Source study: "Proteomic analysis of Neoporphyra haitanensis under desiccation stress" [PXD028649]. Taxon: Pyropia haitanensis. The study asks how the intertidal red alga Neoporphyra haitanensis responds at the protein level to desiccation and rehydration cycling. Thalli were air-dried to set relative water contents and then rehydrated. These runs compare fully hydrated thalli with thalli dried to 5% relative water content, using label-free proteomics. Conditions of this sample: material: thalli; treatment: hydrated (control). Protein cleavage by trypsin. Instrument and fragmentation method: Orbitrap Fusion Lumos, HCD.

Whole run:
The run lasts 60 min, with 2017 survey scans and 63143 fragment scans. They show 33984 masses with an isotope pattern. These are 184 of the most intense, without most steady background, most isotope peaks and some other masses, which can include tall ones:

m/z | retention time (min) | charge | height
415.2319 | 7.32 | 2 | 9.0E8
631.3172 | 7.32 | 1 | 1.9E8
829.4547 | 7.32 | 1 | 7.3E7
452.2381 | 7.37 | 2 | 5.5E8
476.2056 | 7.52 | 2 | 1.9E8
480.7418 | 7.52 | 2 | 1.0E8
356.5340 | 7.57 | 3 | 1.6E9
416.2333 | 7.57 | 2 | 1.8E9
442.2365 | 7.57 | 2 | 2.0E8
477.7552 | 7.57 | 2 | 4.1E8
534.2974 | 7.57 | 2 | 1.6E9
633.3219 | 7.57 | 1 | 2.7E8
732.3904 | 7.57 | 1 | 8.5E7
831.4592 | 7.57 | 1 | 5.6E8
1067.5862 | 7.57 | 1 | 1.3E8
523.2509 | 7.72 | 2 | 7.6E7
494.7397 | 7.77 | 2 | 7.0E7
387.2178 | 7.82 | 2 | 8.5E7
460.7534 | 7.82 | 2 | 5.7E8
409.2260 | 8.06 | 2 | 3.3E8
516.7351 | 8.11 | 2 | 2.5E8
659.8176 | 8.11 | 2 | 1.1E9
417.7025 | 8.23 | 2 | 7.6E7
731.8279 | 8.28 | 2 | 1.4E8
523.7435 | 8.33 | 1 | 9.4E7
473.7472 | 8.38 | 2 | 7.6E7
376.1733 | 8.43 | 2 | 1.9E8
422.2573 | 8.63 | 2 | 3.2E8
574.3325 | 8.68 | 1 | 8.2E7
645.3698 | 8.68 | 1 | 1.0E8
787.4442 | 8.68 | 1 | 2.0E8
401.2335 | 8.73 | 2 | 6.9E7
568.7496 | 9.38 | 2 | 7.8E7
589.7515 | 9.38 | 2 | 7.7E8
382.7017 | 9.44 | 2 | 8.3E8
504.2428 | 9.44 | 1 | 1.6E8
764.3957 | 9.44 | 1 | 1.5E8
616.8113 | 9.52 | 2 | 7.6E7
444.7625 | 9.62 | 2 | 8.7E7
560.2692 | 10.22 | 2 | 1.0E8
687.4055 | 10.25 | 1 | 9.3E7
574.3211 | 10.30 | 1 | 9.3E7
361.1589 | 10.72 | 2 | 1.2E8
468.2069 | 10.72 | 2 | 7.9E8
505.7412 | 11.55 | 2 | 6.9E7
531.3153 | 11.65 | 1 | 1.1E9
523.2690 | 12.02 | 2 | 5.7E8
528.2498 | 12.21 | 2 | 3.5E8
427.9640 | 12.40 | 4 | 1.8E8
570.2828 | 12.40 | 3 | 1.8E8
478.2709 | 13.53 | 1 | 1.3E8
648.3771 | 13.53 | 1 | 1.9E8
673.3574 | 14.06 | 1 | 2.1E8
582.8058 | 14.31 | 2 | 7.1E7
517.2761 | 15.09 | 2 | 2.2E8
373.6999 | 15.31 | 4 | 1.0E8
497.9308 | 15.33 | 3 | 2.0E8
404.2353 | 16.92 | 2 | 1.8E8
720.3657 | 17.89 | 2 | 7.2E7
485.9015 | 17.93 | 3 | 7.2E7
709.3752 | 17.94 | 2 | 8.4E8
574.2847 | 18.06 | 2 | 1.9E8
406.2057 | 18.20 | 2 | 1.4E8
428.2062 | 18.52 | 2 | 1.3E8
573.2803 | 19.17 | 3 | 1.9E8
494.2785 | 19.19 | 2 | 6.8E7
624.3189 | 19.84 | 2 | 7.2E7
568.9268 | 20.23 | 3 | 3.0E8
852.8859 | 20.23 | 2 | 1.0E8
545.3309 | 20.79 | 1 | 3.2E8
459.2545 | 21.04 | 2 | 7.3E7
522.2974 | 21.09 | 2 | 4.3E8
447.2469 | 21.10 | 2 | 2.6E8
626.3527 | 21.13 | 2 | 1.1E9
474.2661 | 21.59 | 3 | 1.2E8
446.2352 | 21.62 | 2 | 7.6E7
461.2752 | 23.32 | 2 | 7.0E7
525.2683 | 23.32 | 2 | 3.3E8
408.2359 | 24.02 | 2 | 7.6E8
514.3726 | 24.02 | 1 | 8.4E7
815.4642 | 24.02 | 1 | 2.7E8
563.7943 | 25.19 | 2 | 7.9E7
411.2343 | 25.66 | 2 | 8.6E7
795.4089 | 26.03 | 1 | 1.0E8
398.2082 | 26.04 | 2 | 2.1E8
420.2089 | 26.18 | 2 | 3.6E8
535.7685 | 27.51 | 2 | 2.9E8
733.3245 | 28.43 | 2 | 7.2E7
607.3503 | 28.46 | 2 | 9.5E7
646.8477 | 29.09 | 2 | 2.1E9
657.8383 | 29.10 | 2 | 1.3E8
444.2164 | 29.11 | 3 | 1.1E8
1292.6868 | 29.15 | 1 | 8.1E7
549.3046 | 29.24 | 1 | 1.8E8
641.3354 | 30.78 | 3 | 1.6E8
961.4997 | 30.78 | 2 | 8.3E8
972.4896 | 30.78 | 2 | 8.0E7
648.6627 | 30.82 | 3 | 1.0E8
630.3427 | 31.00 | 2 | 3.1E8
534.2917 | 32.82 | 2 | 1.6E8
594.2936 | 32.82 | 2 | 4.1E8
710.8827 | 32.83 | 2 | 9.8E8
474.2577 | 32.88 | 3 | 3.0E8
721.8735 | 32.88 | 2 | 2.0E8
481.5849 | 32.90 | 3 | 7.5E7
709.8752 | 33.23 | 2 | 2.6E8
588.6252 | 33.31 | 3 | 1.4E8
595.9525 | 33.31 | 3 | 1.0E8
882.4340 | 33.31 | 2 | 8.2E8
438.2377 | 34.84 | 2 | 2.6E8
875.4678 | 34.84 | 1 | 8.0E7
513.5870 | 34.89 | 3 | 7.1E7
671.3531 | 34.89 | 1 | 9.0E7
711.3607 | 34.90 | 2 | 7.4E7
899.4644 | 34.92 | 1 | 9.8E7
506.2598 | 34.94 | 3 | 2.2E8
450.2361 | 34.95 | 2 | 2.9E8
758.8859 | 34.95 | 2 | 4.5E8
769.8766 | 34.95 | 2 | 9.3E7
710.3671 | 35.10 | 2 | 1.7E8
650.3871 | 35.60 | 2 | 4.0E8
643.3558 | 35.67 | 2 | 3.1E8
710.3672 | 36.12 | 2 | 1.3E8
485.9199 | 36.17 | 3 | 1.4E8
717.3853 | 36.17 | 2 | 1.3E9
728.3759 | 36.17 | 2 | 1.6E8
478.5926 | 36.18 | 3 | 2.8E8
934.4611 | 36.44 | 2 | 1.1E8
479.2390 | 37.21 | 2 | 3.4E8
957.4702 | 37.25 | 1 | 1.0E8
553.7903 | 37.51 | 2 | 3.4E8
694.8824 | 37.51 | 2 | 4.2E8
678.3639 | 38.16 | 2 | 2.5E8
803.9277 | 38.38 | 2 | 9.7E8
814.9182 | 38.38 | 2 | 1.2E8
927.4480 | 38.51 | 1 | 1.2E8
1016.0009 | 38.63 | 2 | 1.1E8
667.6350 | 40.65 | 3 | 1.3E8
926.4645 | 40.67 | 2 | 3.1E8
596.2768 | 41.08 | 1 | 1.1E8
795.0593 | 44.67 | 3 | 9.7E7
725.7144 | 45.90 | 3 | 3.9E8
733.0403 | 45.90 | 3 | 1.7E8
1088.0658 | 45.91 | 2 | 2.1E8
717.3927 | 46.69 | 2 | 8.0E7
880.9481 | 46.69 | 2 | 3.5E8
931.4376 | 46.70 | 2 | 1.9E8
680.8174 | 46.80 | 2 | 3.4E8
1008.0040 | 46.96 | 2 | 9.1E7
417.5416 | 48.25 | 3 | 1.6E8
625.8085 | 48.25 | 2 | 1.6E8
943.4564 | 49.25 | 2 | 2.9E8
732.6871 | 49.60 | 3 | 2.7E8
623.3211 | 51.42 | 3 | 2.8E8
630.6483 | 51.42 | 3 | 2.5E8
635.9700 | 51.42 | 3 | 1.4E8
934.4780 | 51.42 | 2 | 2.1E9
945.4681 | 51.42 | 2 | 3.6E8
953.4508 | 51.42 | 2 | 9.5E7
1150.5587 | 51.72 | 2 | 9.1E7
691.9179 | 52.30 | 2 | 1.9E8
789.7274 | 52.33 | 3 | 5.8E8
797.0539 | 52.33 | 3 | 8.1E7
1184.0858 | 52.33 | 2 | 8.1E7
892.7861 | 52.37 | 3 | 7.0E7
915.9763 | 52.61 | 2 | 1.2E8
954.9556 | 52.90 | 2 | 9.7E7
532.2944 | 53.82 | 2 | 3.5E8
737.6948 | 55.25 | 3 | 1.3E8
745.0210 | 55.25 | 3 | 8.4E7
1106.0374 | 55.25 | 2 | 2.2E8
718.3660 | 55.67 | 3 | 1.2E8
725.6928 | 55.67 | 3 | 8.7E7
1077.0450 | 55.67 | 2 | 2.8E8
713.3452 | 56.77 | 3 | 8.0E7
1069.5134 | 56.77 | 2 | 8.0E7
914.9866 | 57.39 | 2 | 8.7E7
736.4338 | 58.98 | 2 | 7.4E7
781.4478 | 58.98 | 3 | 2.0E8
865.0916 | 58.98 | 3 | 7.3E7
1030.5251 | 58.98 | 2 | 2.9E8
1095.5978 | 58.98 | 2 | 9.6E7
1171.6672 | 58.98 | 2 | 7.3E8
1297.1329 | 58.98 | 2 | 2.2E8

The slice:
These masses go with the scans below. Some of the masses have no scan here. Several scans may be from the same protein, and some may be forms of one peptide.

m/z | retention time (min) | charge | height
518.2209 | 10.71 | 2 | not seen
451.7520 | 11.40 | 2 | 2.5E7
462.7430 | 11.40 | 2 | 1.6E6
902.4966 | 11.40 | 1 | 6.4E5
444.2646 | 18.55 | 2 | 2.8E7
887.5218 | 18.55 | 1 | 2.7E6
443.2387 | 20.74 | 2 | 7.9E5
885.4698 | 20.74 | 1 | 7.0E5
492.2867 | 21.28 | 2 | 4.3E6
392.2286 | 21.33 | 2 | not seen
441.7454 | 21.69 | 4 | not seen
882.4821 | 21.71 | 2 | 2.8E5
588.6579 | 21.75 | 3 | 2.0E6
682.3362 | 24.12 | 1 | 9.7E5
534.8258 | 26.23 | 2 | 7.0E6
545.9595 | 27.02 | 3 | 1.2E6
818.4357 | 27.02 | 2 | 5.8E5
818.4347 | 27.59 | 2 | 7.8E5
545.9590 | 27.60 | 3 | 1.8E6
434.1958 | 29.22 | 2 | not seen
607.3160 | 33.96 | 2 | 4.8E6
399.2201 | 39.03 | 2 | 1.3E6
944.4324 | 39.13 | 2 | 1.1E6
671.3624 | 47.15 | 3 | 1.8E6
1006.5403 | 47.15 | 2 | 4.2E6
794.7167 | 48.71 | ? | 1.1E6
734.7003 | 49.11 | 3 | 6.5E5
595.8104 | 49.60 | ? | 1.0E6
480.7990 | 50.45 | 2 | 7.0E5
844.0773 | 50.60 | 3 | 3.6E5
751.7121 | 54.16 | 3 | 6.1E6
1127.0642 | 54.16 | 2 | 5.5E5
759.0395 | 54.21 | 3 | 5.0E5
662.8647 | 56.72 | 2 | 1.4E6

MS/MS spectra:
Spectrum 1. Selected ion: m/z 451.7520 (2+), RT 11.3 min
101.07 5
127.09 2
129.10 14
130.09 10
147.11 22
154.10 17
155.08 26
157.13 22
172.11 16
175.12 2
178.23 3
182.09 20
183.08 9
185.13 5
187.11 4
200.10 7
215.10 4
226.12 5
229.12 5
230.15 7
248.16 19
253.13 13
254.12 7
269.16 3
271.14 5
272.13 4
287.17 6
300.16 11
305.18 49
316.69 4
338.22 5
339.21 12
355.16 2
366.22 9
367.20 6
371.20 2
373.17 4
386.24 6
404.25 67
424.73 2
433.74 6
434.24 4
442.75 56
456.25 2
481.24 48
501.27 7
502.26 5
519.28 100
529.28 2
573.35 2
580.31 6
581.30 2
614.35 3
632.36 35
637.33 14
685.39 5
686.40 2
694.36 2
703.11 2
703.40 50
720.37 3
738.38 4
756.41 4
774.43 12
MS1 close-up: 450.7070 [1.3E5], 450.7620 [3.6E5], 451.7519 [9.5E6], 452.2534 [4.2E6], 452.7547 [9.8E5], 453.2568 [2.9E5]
Assignment: QAAIDVGTK 99%
Protein: Uncharacterized protein (I4F81_012451, A0ACC3CI88, Pyropia yezoensis)
Marked peaks: 101.07: a1 | 129.10: y1-H2O | 130.09: y1-NH3 | 147.11: y1 | 157.13: int AI-CO | 172.11: a2 | 182.09: b2-H2O | 183.08: b2-NH3 | 185.13: int AI | 187.11: int DV-CO | 200.10: b2 | 215.10: int DV | 229.12: int ID | 230.15: y2-H2O | 248.16: y2 | 253.13: b3-H2O | 271.14: b3 | 287.17: y3-H2O | 300.16: int AID | 305.18: y3 | 316.69: y6++ | 366.22: b4-H2O | 373.17: int DVGT | 386.24: y4-H2O | 404.25: y4 | 442.75: p-H2O++ | 481.24: b5-H2O | 501.27: y5-H2O | 502.26: y5-NH3 | 519.28: y5 | 580.31: b6-H2O | 632.36: y6 | 637.33: b7-H2O | 685.39: y7-H2O | 703.40: y7 | 738.38: b8-H2O | 774.43: y8

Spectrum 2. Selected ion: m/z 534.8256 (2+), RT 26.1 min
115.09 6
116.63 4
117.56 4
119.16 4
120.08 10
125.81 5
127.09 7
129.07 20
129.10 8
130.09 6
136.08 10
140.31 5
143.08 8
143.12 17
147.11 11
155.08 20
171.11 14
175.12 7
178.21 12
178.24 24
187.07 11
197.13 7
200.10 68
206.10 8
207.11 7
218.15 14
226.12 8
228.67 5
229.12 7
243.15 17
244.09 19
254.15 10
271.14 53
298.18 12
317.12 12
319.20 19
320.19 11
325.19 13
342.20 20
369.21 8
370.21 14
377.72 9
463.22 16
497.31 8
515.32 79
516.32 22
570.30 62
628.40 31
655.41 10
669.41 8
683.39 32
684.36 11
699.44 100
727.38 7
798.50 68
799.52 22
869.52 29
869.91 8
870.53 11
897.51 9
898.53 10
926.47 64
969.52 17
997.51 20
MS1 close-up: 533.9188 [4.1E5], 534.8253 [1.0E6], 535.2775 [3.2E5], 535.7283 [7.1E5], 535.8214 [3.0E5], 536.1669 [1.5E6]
Assignment: GAAAVALPVTAK 99%
Protein: Lipoxygenase (lox, J7JU42, Pyropia haitanensis)
Marked peaks: 115.09: int AA-CO | 129.07: b2 | 129.10: y1-H2O | 130.09: y1-NH3 | 143.08: int AA | 143.12: int AV-CO | 147.11: y1 | 171.11: int AV | 197.13: int PV | 200.10: b3 | 218.15: y2 | 243.15: a4 | 271.14: b4 | 298.18: int PVT | 319.20: y3 | 369.21: int PVTA | 370.21: b5 | 497.31: y5-H2O | 515.32: y5 | 628.40: y6 | 699.44: y7 | 798.50: y8

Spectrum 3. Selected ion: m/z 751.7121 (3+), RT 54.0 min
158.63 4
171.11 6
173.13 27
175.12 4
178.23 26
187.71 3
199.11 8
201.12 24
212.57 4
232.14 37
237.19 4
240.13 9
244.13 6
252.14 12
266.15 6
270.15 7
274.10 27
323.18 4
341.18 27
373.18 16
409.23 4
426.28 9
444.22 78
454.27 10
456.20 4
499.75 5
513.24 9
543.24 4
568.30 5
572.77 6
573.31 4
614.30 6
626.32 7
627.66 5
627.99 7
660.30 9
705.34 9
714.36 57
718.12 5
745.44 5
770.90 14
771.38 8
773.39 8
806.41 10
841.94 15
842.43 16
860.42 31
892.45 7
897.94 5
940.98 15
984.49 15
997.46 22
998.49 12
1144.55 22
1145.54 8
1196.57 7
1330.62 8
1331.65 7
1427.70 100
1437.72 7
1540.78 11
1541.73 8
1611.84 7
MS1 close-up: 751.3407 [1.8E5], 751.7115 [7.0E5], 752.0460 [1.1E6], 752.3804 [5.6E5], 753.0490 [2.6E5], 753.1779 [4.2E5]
Assignment: VTGDPTAALPSVFHSLTDPDGR 99%
Protein: Lipoxygenase (lox, J7JU42, Pyropia haitanensis)
Marked peaks: 171.11: int PT-CO | 173.13: a2 | 175.12: y1 | 199.11: int PT | 201.12: b2 | 232.14: y2 | 240.13: b3-H2O | 244.13: int TAA | 252.14: int PTA-H2O | 270.15: int PTA | 274.10: int TGD | 341.18: int PTAA | 373.18: b4 | 444.22: y4 | 454.27: int PTAAL | 572.77: y10++ | 660.30: y6 | 705.34: y13-H2O++ | 714.36: y13++ | 770.90: y14++ | 773.39: y7 | 806.41: y15++ | 841.94: y16++ | 860.42: y8 | 892.45: y17++ | 940.98: y18++ | 997.46: y9 | 998.49: y19++ | 1144.55: y10 | 1330.62: y12 | 1427.70: y13 | 1540.78: y14 | 1611.84: y15

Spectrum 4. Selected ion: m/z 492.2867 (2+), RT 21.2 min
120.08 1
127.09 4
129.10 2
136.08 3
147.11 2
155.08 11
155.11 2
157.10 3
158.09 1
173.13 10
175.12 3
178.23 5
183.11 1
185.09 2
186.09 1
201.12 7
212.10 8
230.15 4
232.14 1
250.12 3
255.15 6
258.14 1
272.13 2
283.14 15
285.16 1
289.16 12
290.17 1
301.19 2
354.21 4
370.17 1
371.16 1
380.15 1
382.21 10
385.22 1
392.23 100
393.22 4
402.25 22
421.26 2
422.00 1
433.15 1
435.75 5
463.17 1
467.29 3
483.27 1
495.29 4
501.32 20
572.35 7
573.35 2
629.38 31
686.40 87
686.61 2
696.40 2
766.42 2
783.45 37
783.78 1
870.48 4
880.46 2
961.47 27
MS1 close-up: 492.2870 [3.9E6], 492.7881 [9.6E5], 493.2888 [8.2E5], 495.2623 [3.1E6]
Assignment: LSPGGAVLGGR 99%
Protein: Lipoxygenase (lox, J7JU42, Pyropia haitanensis)
Marked peaks: 127.09: int PG-CO | 155.08: int PG | 157.10: int SP-CO | 158.09: y1-NH3 | 173.13: a2 | 175.12: y1 | 183.11: b2-H2O | 185.09: int SP | 201.12: b2 | 212.10: int PGG | 232.14: y2 | 272.13: y3-NH3 | 283.14: int PGGA | 289.16: y3 | 382.21: int PGGAV | 385.22: y4-NH3 | 392.23: y9++ | 402.25: y4 | 435.75: y10++ | 495.29: int PGGAVL | 501.32: y5 | 572.35: y6 | 629.38: y7 | 686.40: y8 | 766.42: y9-NH3 | 783.45: y9 | 870.48: y10

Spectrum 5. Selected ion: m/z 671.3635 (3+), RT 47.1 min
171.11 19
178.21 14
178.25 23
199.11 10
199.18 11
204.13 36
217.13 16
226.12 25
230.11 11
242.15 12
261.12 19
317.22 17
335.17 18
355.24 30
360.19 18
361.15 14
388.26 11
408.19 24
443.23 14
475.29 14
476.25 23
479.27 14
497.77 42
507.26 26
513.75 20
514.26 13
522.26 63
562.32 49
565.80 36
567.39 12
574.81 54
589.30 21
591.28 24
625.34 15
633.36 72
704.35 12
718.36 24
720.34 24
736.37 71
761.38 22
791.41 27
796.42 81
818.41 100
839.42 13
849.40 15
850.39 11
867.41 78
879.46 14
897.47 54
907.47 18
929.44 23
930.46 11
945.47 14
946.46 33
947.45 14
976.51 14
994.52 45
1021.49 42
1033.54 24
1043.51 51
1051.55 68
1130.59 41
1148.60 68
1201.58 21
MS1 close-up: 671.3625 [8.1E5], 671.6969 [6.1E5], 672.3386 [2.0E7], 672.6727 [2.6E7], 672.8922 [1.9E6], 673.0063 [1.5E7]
Assignment: LLQLVVDTSPQGGLDEATR 99%
Protein: Lipoxygenase (lox, J7JU42, Pyropia haitanensis)
Marked peaks: 199.18: a2 | 230.11: y4-NH3++ | 355.24: b3 | 476.25: y4 | 513.75: y10-NH3++ | 522.26: y10++ | 567.39: b5 | 591.28: y5 | 704.35: y6 | 761.38: y7 | 818.41: y8 | 929.44: y9-NH3 | 946.46: y9 | 1043.51: y10
Likely also present: FPYVTQMPGPTYASSAIGK, 3+, precursor 672.34. Ions: 204.13: y2 | 317.22: y3 | 388.26: y4 | 408.19: b3 | 475.29: y5 | 507.26: b4 | 562.32: y6 | 633.36: y7 | 736.37: b6 | 796.42: y8 | 867.41: b7 | 897.47: y9 | 1021.49: b9 | 1051.55: y11 | 1148.60: y12

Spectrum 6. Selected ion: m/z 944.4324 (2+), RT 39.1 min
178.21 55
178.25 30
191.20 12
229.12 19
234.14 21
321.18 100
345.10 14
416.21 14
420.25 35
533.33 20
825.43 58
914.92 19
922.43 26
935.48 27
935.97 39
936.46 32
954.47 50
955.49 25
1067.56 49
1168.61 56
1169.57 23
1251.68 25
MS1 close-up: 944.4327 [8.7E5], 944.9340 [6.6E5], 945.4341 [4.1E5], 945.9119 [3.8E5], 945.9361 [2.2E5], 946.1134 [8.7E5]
Assignment: IDDDNM[+15.9949]TLEYELVSSK 99%
Protein: Lipoxygenase (lox, J7JU42, Pyropia haitanensis)
Marked peaks: 229.12: b2 | 234.14: y2 | 321.18: y3 | 345.10: int DDN | 420.25: y4 | 533.33: y5 | 825.43: y7 | 936.46: y8-H2O | 954.47: y8 | 1067.56: y9 | 1168.61: y10

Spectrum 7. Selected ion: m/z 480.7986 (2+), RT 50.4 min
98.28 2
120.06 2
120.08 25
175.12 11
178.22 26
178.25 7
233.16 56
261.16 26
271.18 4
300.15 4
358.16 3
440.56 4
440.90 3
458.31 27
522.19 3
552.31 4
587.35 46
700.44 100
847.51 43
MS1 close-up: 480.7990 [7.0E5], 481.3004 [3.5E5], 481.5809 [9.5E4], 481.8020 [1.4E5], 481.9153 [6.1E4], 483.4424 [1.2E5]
Assignment: IFLEGIIR 95%
Protein: Uncharacterized protein (I4F81_004805, A0ACC3BWC3, Pyropia yezoensis)
Marked peaks: 120.08: imm. F | 175.12: y1 | 233.16: a2 | 261.16: b2 | 271.18: y2-NH3 | 458.31: y4 | 587.35: y5 | 700.44: y6 | 847.51: y7

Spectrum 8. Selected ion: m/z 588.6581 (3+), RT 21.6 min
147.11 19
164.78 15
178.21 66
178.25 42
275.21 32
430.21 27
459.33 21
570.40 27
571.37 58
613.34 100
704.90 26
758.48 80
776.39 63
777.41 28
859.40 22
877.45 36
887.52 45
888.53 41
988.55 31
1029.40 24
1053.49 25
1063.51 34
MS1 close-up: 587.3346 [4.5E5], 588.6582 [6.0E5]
Assignment: KGQEVAYTEGIEAIKK 99%
Protein: Lipoxygenase (lox, J7JU42, Pyropia haitanensis)
Marked peaks: 147.11: y1 | 275.21: y2 | 430.21: b8-H2O++ | 459.33: y4 | 613.34: b6 | 758.48: y7 | 776.39: b7 | 877.45: b8 | 887.52: y8 | 988.55: y9 | 1063.51: b10

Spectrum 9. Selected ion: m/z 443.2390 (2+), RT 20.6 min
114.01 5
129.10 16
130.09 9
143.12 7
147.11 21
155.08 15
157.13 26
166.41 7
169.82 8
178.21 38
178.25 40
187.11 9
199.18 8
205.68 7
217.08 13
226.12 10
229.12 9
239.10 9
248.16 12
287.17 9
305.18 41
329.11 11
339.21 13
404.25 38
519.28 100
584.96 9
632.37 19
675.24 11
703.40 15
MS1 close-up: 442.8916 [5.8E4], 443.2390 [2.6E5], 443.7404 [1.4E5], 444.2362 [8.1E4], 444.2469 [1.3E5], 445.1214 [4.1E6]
Against scan 1, the neutral mass is about 17.03 Da lighter. Recurring here: that scan's y1, y2, y3, y4, y5, y6 and y7.
Assignment: [-17.0265]-QAAIDVGTK 99%
Protein: Uncharacterized protein (I4F81_012451, A0ACC3CI88, Pyropia yezoensis)
Marked peaks: 129.10: y1-H2O | 130.09: y1-NH3 | 147.11: y1 | 155.08: a2 | 226.12: a3 | 248.16: y2 | 287.17: y3-H2O | 305.18: y3 | 404.25: y4 | 519.28: y5 | 632.37: y6 | 703.40: y7

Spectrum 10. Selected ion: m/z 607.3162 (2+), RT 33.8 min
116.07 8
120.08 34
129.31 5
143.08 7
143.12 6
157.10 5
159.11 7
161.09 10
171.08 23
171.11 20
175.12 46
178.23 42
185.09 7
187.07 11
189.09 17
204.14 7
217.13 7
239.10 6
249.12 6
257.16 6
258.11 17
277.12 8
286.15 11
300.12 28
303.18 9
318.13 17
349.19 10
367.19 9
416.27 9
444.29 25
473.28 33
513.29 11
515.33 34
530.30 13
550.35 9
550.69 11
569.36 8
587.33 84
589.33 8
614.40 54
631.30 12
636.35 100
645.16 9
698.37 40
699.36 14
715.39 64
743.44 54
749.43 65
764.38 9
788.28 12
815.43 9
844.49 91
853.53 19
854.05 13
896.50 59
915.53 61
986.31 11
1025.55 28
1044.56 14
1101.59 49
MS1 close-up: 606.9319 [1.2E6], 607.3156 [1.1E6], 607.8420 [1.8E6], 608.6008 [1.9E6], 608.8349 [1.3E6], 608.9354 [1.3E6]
Assignment: STEFLYAQVR 99%
Protein: Lipoxygenase (lox, J7JU42, Pyropia haitanensis)
Marked peaks: 120.08: imm. F | 161.09: a2 | 171.08: b2-H2O | 175.12: y1 | 189.09: b2 | 257.16: y2-NH3 | 300.12: b3-H2O | 318.13: b3 | 473.28: y4 | 636.35: y5 | 749.43: y6 | 896.50: y7 | 1025.55: y8

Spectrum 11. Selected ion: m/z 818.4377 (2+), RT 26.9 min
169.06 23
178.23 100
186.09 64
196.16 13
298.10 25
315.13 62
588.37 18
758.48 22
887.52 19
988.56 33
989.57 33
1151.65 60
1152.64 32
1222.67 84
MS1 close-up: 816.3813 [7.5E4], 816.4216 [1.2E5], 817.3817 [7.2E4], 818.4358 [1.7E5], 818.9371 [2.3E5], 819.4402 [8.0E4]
Relative to scan 8, this peptide measures about 128.09 Da lighter. Shared peaks include scan 8's y7, y8 and y9.
Assignment: GQEVAYTEGIEAIKK 99%
Protein: Lipoxygenase (lox, J7JU42, Pyropia haitanensis)
Marked peaks: 169.06: b2-NH3 | 186.09: b2 | 298.10: b3-NH3 | 315.13: b3 | 588.37: y5 | 758.48: y7 | 887.52: y8 | 988.56: y9 | 989.57: y9 isotope | 1151.65: y10 | 1222.67: y11

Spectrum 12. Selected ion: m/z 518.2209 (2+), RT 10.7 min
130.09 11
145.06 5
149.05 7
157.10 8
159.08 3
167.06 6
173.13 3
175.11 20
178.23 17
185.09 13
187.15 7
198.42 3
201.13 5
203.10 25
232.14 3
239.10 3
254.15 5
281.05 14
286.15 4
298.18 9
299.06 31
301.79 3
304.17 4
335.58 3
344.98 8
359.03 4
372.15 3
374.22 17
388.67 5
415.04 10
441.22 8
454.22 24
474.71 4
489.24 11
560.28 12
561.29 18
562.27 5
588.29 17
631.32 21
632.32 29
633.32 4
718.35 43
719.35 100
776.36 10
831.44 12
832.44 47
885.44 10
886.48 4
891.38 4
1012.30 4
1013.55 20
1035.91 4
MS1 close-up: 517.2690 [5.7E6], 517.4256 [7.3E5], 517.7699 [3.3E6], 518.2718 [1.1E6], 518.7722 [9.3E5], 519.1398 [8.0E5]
Assignment: SGDGMFHER 90%
Protein: Uncharacterized protein (I4F81_012795, A0ACC3CK66, Pyropia yezoensis)
Marked peaks: 145.06: b2 | 286.15: y2-H2O | 304.17: y2 | 388.67: y6++ | 441.22: y3 | 474.71: y8++ | 588.29: y4 | 776.36: y6 | 891.38: y7

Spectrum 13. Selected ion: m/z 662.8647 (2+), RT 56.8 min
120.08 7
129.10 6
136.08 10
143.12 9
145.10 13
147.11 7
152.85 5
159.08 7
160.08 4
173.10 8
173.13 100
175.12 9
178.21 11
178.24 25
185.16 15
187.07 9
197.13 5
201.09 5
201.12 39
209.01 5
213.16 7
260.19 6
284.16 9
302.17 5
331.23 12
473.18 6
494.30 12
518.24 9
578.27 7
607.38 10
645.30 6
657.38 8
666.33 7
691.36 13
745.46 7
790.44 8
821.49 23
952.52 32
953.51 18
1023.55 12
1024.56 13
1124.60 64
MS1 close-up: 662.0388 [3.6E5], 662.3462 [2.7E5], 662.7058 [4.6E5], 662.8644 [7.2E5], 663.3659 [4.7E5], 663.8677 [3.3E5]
Assignment: TVTAMDVLYALK 99%
Protein: Uncharacterized protein (I4F81_004805, A0ACC3BWC3, Pyropia yezoensis)
Marked peaks: 129.10: y1-H2O | 136.08: imm. Y | 147.11: y1 | 173.13: a2 | 185.16: int VL-CO | 201.12: b2 | 213.16: int VL | 260.19: y2 | 284.16: b3-H2O | 302.17: b3 | 331.23: y3 | 494.30: y4 | 607.38: y5 | 821.49: y7 | 952.52: y8 | 1023.55: y9 | 1024.56: y9 isotope | 1124.60: y10

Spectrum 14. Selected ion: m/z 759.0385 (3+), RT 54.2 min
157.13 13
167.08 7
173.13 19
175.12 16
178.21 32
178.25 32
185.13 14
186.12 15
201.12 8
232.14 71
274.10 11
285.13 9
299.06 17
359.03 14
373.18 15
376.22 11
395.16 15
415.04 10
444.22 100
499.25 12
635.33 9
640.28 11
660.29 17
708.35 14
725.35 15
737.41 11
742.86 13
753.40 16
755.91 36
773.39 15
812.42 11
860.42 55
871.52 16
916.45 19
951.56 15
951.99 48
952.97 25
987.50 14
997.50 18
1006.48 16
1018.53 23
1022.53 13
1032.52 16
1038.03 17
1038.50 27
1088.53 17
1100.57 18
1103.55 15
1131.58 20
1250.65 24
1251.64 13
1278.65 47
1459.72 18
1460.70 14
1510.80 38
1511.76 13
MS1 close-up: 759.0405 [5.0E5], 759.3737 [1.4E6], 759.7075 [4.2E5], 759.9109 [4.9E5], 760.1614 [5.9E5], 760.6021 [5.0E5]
Compared with scan 3, this peptide measures about 21.98 Da heavier. The peaks in common include scan 3's b2, y1, y2, y4, y6, y7 and y8. Moved by the same mass: scan 3's b4 to 395.16.
Assignment: VTGDPTAALPSVFHSLTDPDGR + a sodium ion in place of a proton (+21.982 Da) (site open) 90%
Protein: Lipoxygenase (lox, J7JU42, Pyropia haitanensis)
Marked peaks: 173.13: a2 | 175.12: y1 | 201.12: b2 | 232.14: y2 | 395.16: b4 | 444.22: y4 | 499.25: y9++ | 660.29: y6 | 708.35: b14++ | 742.86: b15-H2O++ | 773.39: y7 | 860.42: y8 | 916.45: b18++ | 1032.52: b11 | 1088.53: y21++ | 1131.58: b12 | 1250.65: a13 | 1278.65: b13

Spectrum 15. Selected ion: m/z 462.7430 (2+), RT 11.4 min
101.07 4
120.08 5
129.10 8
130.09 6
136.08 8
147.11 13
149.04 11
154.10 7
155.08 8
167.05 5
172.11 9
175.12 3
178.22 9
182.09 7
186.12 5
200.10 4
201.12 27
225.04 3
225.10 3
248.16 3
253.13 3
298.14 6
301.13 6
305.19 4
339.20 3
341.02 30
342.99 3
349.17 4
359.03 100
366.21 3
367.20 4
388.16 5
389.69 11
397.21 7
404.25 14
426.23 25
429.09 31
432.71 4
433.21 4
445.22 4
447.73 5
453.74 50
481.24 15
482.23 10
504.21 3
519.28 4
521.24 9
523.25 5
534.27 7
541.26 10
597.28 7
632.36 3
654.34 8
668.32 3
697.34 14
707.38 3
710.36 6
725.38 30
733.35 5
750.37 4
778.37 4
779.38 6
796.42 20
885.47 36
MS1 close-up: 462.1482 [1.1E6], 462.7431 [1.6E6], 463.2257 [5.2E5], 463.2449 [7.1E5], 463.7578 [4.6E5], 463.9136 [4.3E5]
Compared with scan 1, the neutral mass is about 21.98 Da heavier. Shared peaks include that scan's b2, y1, y2, y3 and y4. Moved by the same mass: that scan's y5 to 541.26, y6 to 654.34, y7 to 725.38, y8 to 796.42.
Assignment: QAAIDVGTK plus a sodium ion in place of a proton (+21.982 Da), site not determined 90%
Protein: Uncharacterized protein (I4F81_012451, A0ACC3CI88, Pyropia yezoensis)
Marked peaks: 101.07: a1 | 129.10: y1-H2O | 130.09: y1-NH3 | 147.11: y1 | 172.11: a2 | 182.09: b2-H2O | 200.10: b2 | 248.16: y2 | 253.13: b3-H2O | 305.19: y3 | 366.21: b4-H2O | 367.20: b4-NH3 | 404.25: y4 | 453.74: p-H2O++ | 504.21: b5-NH3 | 521.24: b5 | 523.25: y5-H2O | 541.26: y5 | 654.34: y6 | 707.38: y7-H2O | 725.38: y7 | 778.37: b8 | 779.38: y8-NH3 | 796.42: y8

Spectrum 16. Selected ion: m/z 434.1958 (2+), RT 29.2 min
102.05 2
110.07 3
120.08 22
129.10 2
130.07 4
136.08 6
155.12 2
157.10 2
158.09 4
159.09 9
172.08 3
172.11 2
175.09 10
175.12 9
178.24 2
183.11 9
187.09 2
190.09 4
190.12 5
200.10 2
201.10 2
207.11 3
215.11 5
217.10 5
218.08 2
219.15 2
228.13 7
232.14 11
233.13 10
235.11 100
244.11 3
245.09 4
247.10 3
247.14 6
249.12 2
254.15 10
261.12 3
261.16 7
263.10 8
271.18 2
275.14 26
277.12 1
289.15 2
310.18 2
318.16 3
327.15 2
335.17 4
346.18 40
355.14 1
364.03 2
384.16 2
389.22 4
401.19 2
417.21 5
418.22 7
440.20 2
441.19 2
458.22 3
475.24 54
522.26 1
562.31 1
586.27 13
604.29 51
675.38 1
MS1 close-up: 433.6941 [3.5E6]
Assignment: DFEGWGR at M+1 99%
Protein: Lipoxygenase (lox, J7JU42, Pyropia haitanensis)
Marked peaks: 102.05: imm. E | 120.08: imm. F | 158.09: y1-NH3 | 159.09: imm. W | 175.12: y1 | 215.11: y2-NH3 | 232.14: y2 | 235.11: a2 | 244.11: int GW | 245.09: b2-H2O | 249.12: int FE-CO | 263.10: b2 | 277.12: int FE | 401.19: y3-NH3 | 418.22: y3 | 458.22: y4-NH3 | 475.24: y4 | 586.27: y5-H2O | 604.29: y5

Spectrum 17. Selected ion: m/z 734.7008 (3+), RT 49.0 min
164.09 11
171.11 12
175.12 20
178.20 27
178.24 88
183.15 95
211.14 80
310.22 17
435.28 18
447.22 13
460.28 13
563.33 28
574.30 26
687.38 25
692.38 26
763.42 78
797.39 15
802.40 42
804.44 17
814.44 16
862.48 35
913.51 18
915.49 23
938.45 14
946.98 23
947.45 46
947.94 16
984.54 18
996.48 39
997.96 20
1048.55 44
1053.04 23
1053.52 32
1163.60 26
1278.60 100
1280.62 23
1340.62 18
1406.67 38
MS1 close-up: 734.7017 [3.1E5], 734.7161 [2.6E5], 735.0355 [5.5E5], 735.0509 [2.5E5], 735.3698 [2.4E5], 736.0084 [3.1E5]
Assignment: PLVADNWKDDGEVAEQFIR 99%
Protein: Lipoxygenase (lox, J7JU42, Pyropia haitanensis)
Marked peaks: 175.12: y1 | 183.15: a2 | 211.14: b2 | 435.28: y3 | 563.33: y4 | 692.38: y5 | 763.42: y6 | 862.48: y7 | 938.45: y16-NH3++ | 996.48: y17++ | 1048.55: y9 | 1053.04: y18++ | 1278.60: y11 | 1340.62: b12 | 1406.67: y12

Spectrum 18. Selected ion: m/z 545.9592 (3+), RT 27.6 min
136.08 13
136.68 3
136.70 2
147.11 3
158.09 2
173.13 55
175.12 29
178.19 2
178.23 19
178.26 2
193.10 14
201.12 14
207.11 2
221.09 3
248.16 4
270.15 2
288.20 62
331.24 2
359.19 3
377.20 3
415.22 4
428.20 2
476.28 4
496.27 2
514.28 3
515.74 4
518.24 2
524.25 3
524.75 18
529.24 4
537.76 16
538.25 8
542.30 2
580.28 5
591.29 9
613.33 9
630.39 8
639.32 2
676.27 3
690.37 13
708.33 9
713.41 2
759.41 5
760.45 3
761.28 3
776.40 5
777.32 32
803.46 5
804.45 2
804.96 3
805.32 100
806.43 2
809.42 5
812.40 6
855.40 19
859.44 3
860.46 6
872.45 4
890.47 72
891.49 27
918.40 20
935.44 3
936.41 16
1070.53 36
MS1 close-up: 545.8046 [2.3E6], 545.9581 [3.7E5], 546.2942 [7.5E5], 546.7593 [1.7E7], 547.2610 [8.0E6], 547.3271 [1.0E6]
Compared with scan 8, this peptide measures about 128.10 Da lighter. The peaks in common include that scan's b6, b7 and y1. Moved by the same mass: scan 8's y4 to 331.24 (y3 here), y7 to 630.39 (y6 here), y8 to 759.41 (y7 here), y9 to 860.46 (y8 here).
Assignment: KGQEVAYTEGIEAIK 90%
Protein: Lipoxygenase (lox, J7JU42, Pyropia haitanensis)
Marked peaks: 136.08: imm. Y | 147.11: y1 | 331.24: y3 | 542.30: b5 | 580.28: b11-NH3++ | 613.33: b6 | 630.39: y6 | 759.41: y7 | 776.40: b7 | 859.44: b8-H2O | 860.46: y8

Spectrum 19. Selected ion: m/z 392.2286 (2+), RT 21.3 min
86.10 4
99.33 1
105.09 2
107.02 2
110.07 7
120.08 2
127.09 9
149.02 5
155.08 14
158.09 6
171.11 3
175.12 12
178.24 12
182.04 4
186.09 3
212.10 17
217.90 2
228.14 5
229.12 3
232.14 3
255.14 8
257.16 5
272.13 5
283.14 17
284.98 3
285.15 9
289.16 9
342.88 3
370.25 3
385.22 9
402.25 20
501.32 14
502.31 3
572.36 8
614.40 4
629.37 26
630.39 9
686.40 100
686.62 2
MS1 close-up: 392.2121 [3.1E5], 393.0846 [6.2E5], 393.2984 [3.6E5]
Compared with scan 4, this peptide measures about 200.12 Da lighter. The peaks in common include scan 4's y1, y2, y3, y4, y5, y6, y7 and y8.
Assignment: PGGAVLGGR 99%
Protein: Lipoxygenase (lox, J7JU42, Pyropia haitanensis)
Marked peaks: 86.10: imm. L/I | 127.09: a2 | 155.08: b2 | 158.09: y1-NH3 | 175.12: y1 | 186.09: int GGA | 212.10: b3 | 228.14: int GAV | 232.14: y2 | 255.14: a4 | 272.13: y3-NH3 | 283.14: b4 | 285.15: int GGAV | 289.16: y3 | 385.22: y4-NH3 | 402.25: y4 | 501.32: y5 | 572.36: y6 | 629.37: y7 | 686.40: y8

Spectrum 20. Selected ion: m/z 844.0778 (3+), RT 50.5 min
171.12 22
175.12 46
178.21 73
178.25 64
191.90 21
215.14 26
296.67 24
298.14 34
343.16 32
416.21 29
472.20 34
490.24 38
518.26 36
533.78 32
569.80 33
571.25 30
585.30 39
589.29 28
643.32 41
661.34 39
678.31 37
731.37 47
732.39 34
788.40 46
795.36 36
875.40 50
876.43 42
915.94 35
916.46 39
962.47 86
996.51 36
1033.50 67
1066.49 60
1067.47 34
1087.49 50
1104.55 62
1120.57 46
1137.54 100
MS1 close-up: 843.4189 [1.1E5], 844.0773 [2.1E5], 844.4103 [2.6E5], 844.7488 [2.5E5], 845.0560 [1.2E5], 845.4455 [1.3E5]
Assignment: no peptide assigned

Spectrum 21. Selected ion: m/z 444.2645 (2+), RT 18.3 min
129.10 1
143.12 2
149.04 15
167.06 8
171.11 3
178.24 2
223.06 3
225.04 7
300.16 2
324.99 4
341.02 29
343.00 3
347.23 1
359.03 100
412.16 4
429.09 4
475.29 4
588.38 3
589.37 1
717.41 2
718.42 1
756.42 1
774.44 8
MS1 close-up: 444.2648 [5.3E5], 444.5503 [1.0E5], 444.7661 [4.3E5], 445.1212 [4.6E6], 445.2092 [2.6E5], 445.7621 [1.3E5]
Assignment: LGELGATVK 90%
Protein: Uncharacterized protein (I4F81_012451, A0ACC3CI88, Pyropia yezoensis)
Marked peaks: 129.10: y1-H2O | 143.12: a2 | 171.11: b2 | 300.16: b3 | 347.23: y3 | 475.29: y5 | 588.38: y6 | 717.41: y7 | 756.42: y8-H2O | 774.44: y8

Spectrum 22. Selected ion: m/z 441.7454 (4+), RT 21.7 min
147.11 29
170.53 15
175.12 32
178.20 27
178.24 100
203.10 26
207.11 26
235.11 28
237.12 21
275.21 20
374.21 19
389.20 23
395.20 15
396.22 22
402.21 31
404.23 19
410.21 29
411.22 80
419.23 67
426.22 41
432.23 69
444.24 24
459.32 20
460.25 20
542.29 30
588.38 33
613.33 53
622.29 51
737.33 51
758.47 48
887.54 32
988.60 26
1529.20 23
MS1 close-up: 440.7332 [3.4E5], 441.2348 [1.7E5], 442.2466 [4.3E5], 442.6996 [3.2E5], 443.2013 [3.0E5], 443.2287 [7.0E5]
Same neutral mass as scan 8, at another charge and at about the same time. The peaks in common include that scan's b6, y1, y2, y4 and y7.
Assignment: KGQEVAYTEGIEAIKK 90%
Protein: Lipoxygenase (lox, J7JU42, Pyropia haitanensis)
Marked peaks: 147.11: y1 | 275.21: y2 | 459.32: y4 | 542.29: b5 | 588.38: y5 | 613.33: b6 | 758.47: y7

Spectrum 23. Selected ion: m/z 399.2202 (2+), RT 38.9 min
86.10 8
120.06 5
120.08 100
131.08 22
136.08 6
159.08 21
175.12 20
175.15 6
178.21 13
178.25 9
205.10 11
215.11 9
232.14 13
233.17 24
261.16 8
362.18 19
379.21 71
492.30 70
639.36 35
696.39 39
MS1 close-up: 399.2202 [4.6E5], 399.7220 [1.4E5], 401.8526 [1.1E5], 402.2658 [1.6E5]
Assignment: TGFLFGR 99%
Protein: Lipoxygenase (lox, J7JU42, Pyropia haitanensis)
Marked peaks: 86.10: imm. L/I | 120.08: imm. F | 131.08: a2 | 159.08: b2 | 175.12: y1 | 205.10: int GF | 215.11: y2-NH3 | 232.14: y2 | 233.17: int FL-CO | 261.16: int FL | 362.18: y3-NH3 | 379.21: y3 | 492.30: y4 | 639.36: y5 | 696.39: y6

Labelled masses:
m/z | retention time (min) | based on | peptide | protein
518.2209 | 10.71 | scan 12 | SGDGMFHER | Uncharacterized protein (A0ACC3CK66)
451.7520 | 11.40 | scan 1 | QAAIDVGTK | Uncharacterized protein (A0ACC3CI88)
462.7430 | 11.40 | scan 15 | QAAIDVGTK and a sodium ion in place of a proton (+21.982 Da), position not fixed by the fragments | Uncharacterized protein (A0ACC3CI88)
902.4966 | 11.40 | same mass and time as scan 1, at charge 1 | QAAIDVGTK | Uncharacterized protein (A0ACC3CI88)
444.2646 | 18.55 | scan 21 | LGELGATVK | Uncharacterized protein (A0ACC3CI88)
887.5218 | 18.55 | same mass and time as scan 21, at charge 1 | LGELGATVK | Uncharacterized protein (A0ACC3CI88)
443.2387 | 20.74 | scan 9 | [-17.0265]-QAAIDVGTK | Uncharacterized protein (A0ACC3CI88)
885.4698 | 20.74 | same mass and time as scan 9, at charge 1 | [-17.0265]-QAAIDVGTK | Uncharacterized protein (A0ACC3CI88)
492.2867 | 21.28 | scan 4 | LSPGGAVLGGR | lox
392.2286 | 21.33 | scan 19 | PGGAVLGGR | lox
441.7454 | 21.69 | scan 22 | KGQEVAYTEGIEAIKK | lox
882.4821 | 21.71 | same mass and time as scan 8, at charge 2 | KGQEVAYTEGIEAIKK | lox
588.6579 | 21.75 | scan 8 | KGQEVAYTEGIEAIKK | lox
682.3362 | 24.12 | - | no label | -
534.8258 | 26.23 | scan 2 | GAAAVALPVTAK | lox
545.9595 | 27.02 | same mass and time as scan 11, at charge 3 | GQEVAYTEGIEAIKK | lox
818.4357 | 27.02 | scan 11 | GQEVAYTEGIEAIKK | lox
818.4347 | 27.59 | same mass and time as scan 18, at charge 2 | KGQEVAYTEGIEAIK | lox
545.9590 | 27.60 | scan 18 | KGQEVAYTEGIEAIK | lox
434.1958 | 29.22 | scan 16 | DFEGWGR at M+1 | lox
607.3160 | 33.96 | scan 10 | STEFLYAQVR | lox
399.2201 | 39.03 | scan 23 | TGFLFGR | lox
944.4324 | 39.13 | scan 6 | IDDDNM[+15.9949]TLEYELVSSK | lox
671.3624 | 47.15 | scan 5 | LLQLVVDTSPQGGLDEATR | lox
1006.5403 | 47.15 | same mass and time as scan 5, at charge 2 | LLQLVVDTSPQGGLDEATR | lox
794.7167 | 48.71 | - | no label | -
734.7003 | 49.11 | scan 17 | PLVADNWKDDGEVAEQFIR | lox
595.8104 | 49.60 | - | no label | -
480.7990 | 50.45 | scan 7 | IFLEGIIR | Uncharacterized protein (A0ACC3BWC3)
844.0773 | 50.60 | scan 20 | no label | -
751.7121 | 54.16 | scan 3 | VTGDPTAALPSVFHSLTDPDGR | lox
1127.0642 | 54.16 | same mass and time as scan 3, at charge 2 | VTGDPTAALPSVFHSLTDPDGR | lox
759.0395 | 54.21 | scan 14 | VTGDPTAALPSVFHSLTDPDGR with a sodium ion in place of a proton (+21.982 Da) (unlocalised) | lox
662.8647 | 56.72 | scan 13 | TVTAMDVLYALK | Uncharacterized protein (A0ACC3BWC3)

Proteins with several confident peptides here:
- Scans 1, 9, 15 and 21: 2 peptides of Uncharacterized protein (I4F81_012451, A0ACC3CI88, Pyropia yezoensis). These scans cover residues 12-29 of its 153 residues.
- Scans 2, 3, 4, 5, 6, 8, 10, 11, 14, 16, 17, 18, 19, 22 and 23: 13 peptides of Lipoxygenase (lox, J7JU42, Pyropia haitanensis). These scans cover residues 32-38, 78-105, 140-155, 201-211, 355-390, 420-438 and 448-469 of its 898 residues.
- Scans 7 and 13: 2 peptides of Uncharacterized protein (I4F81_004805, A0ACC3BWC3, Pyropia yezoensis). These scans cover residues 61-68 and 81-92 of its 114 residues.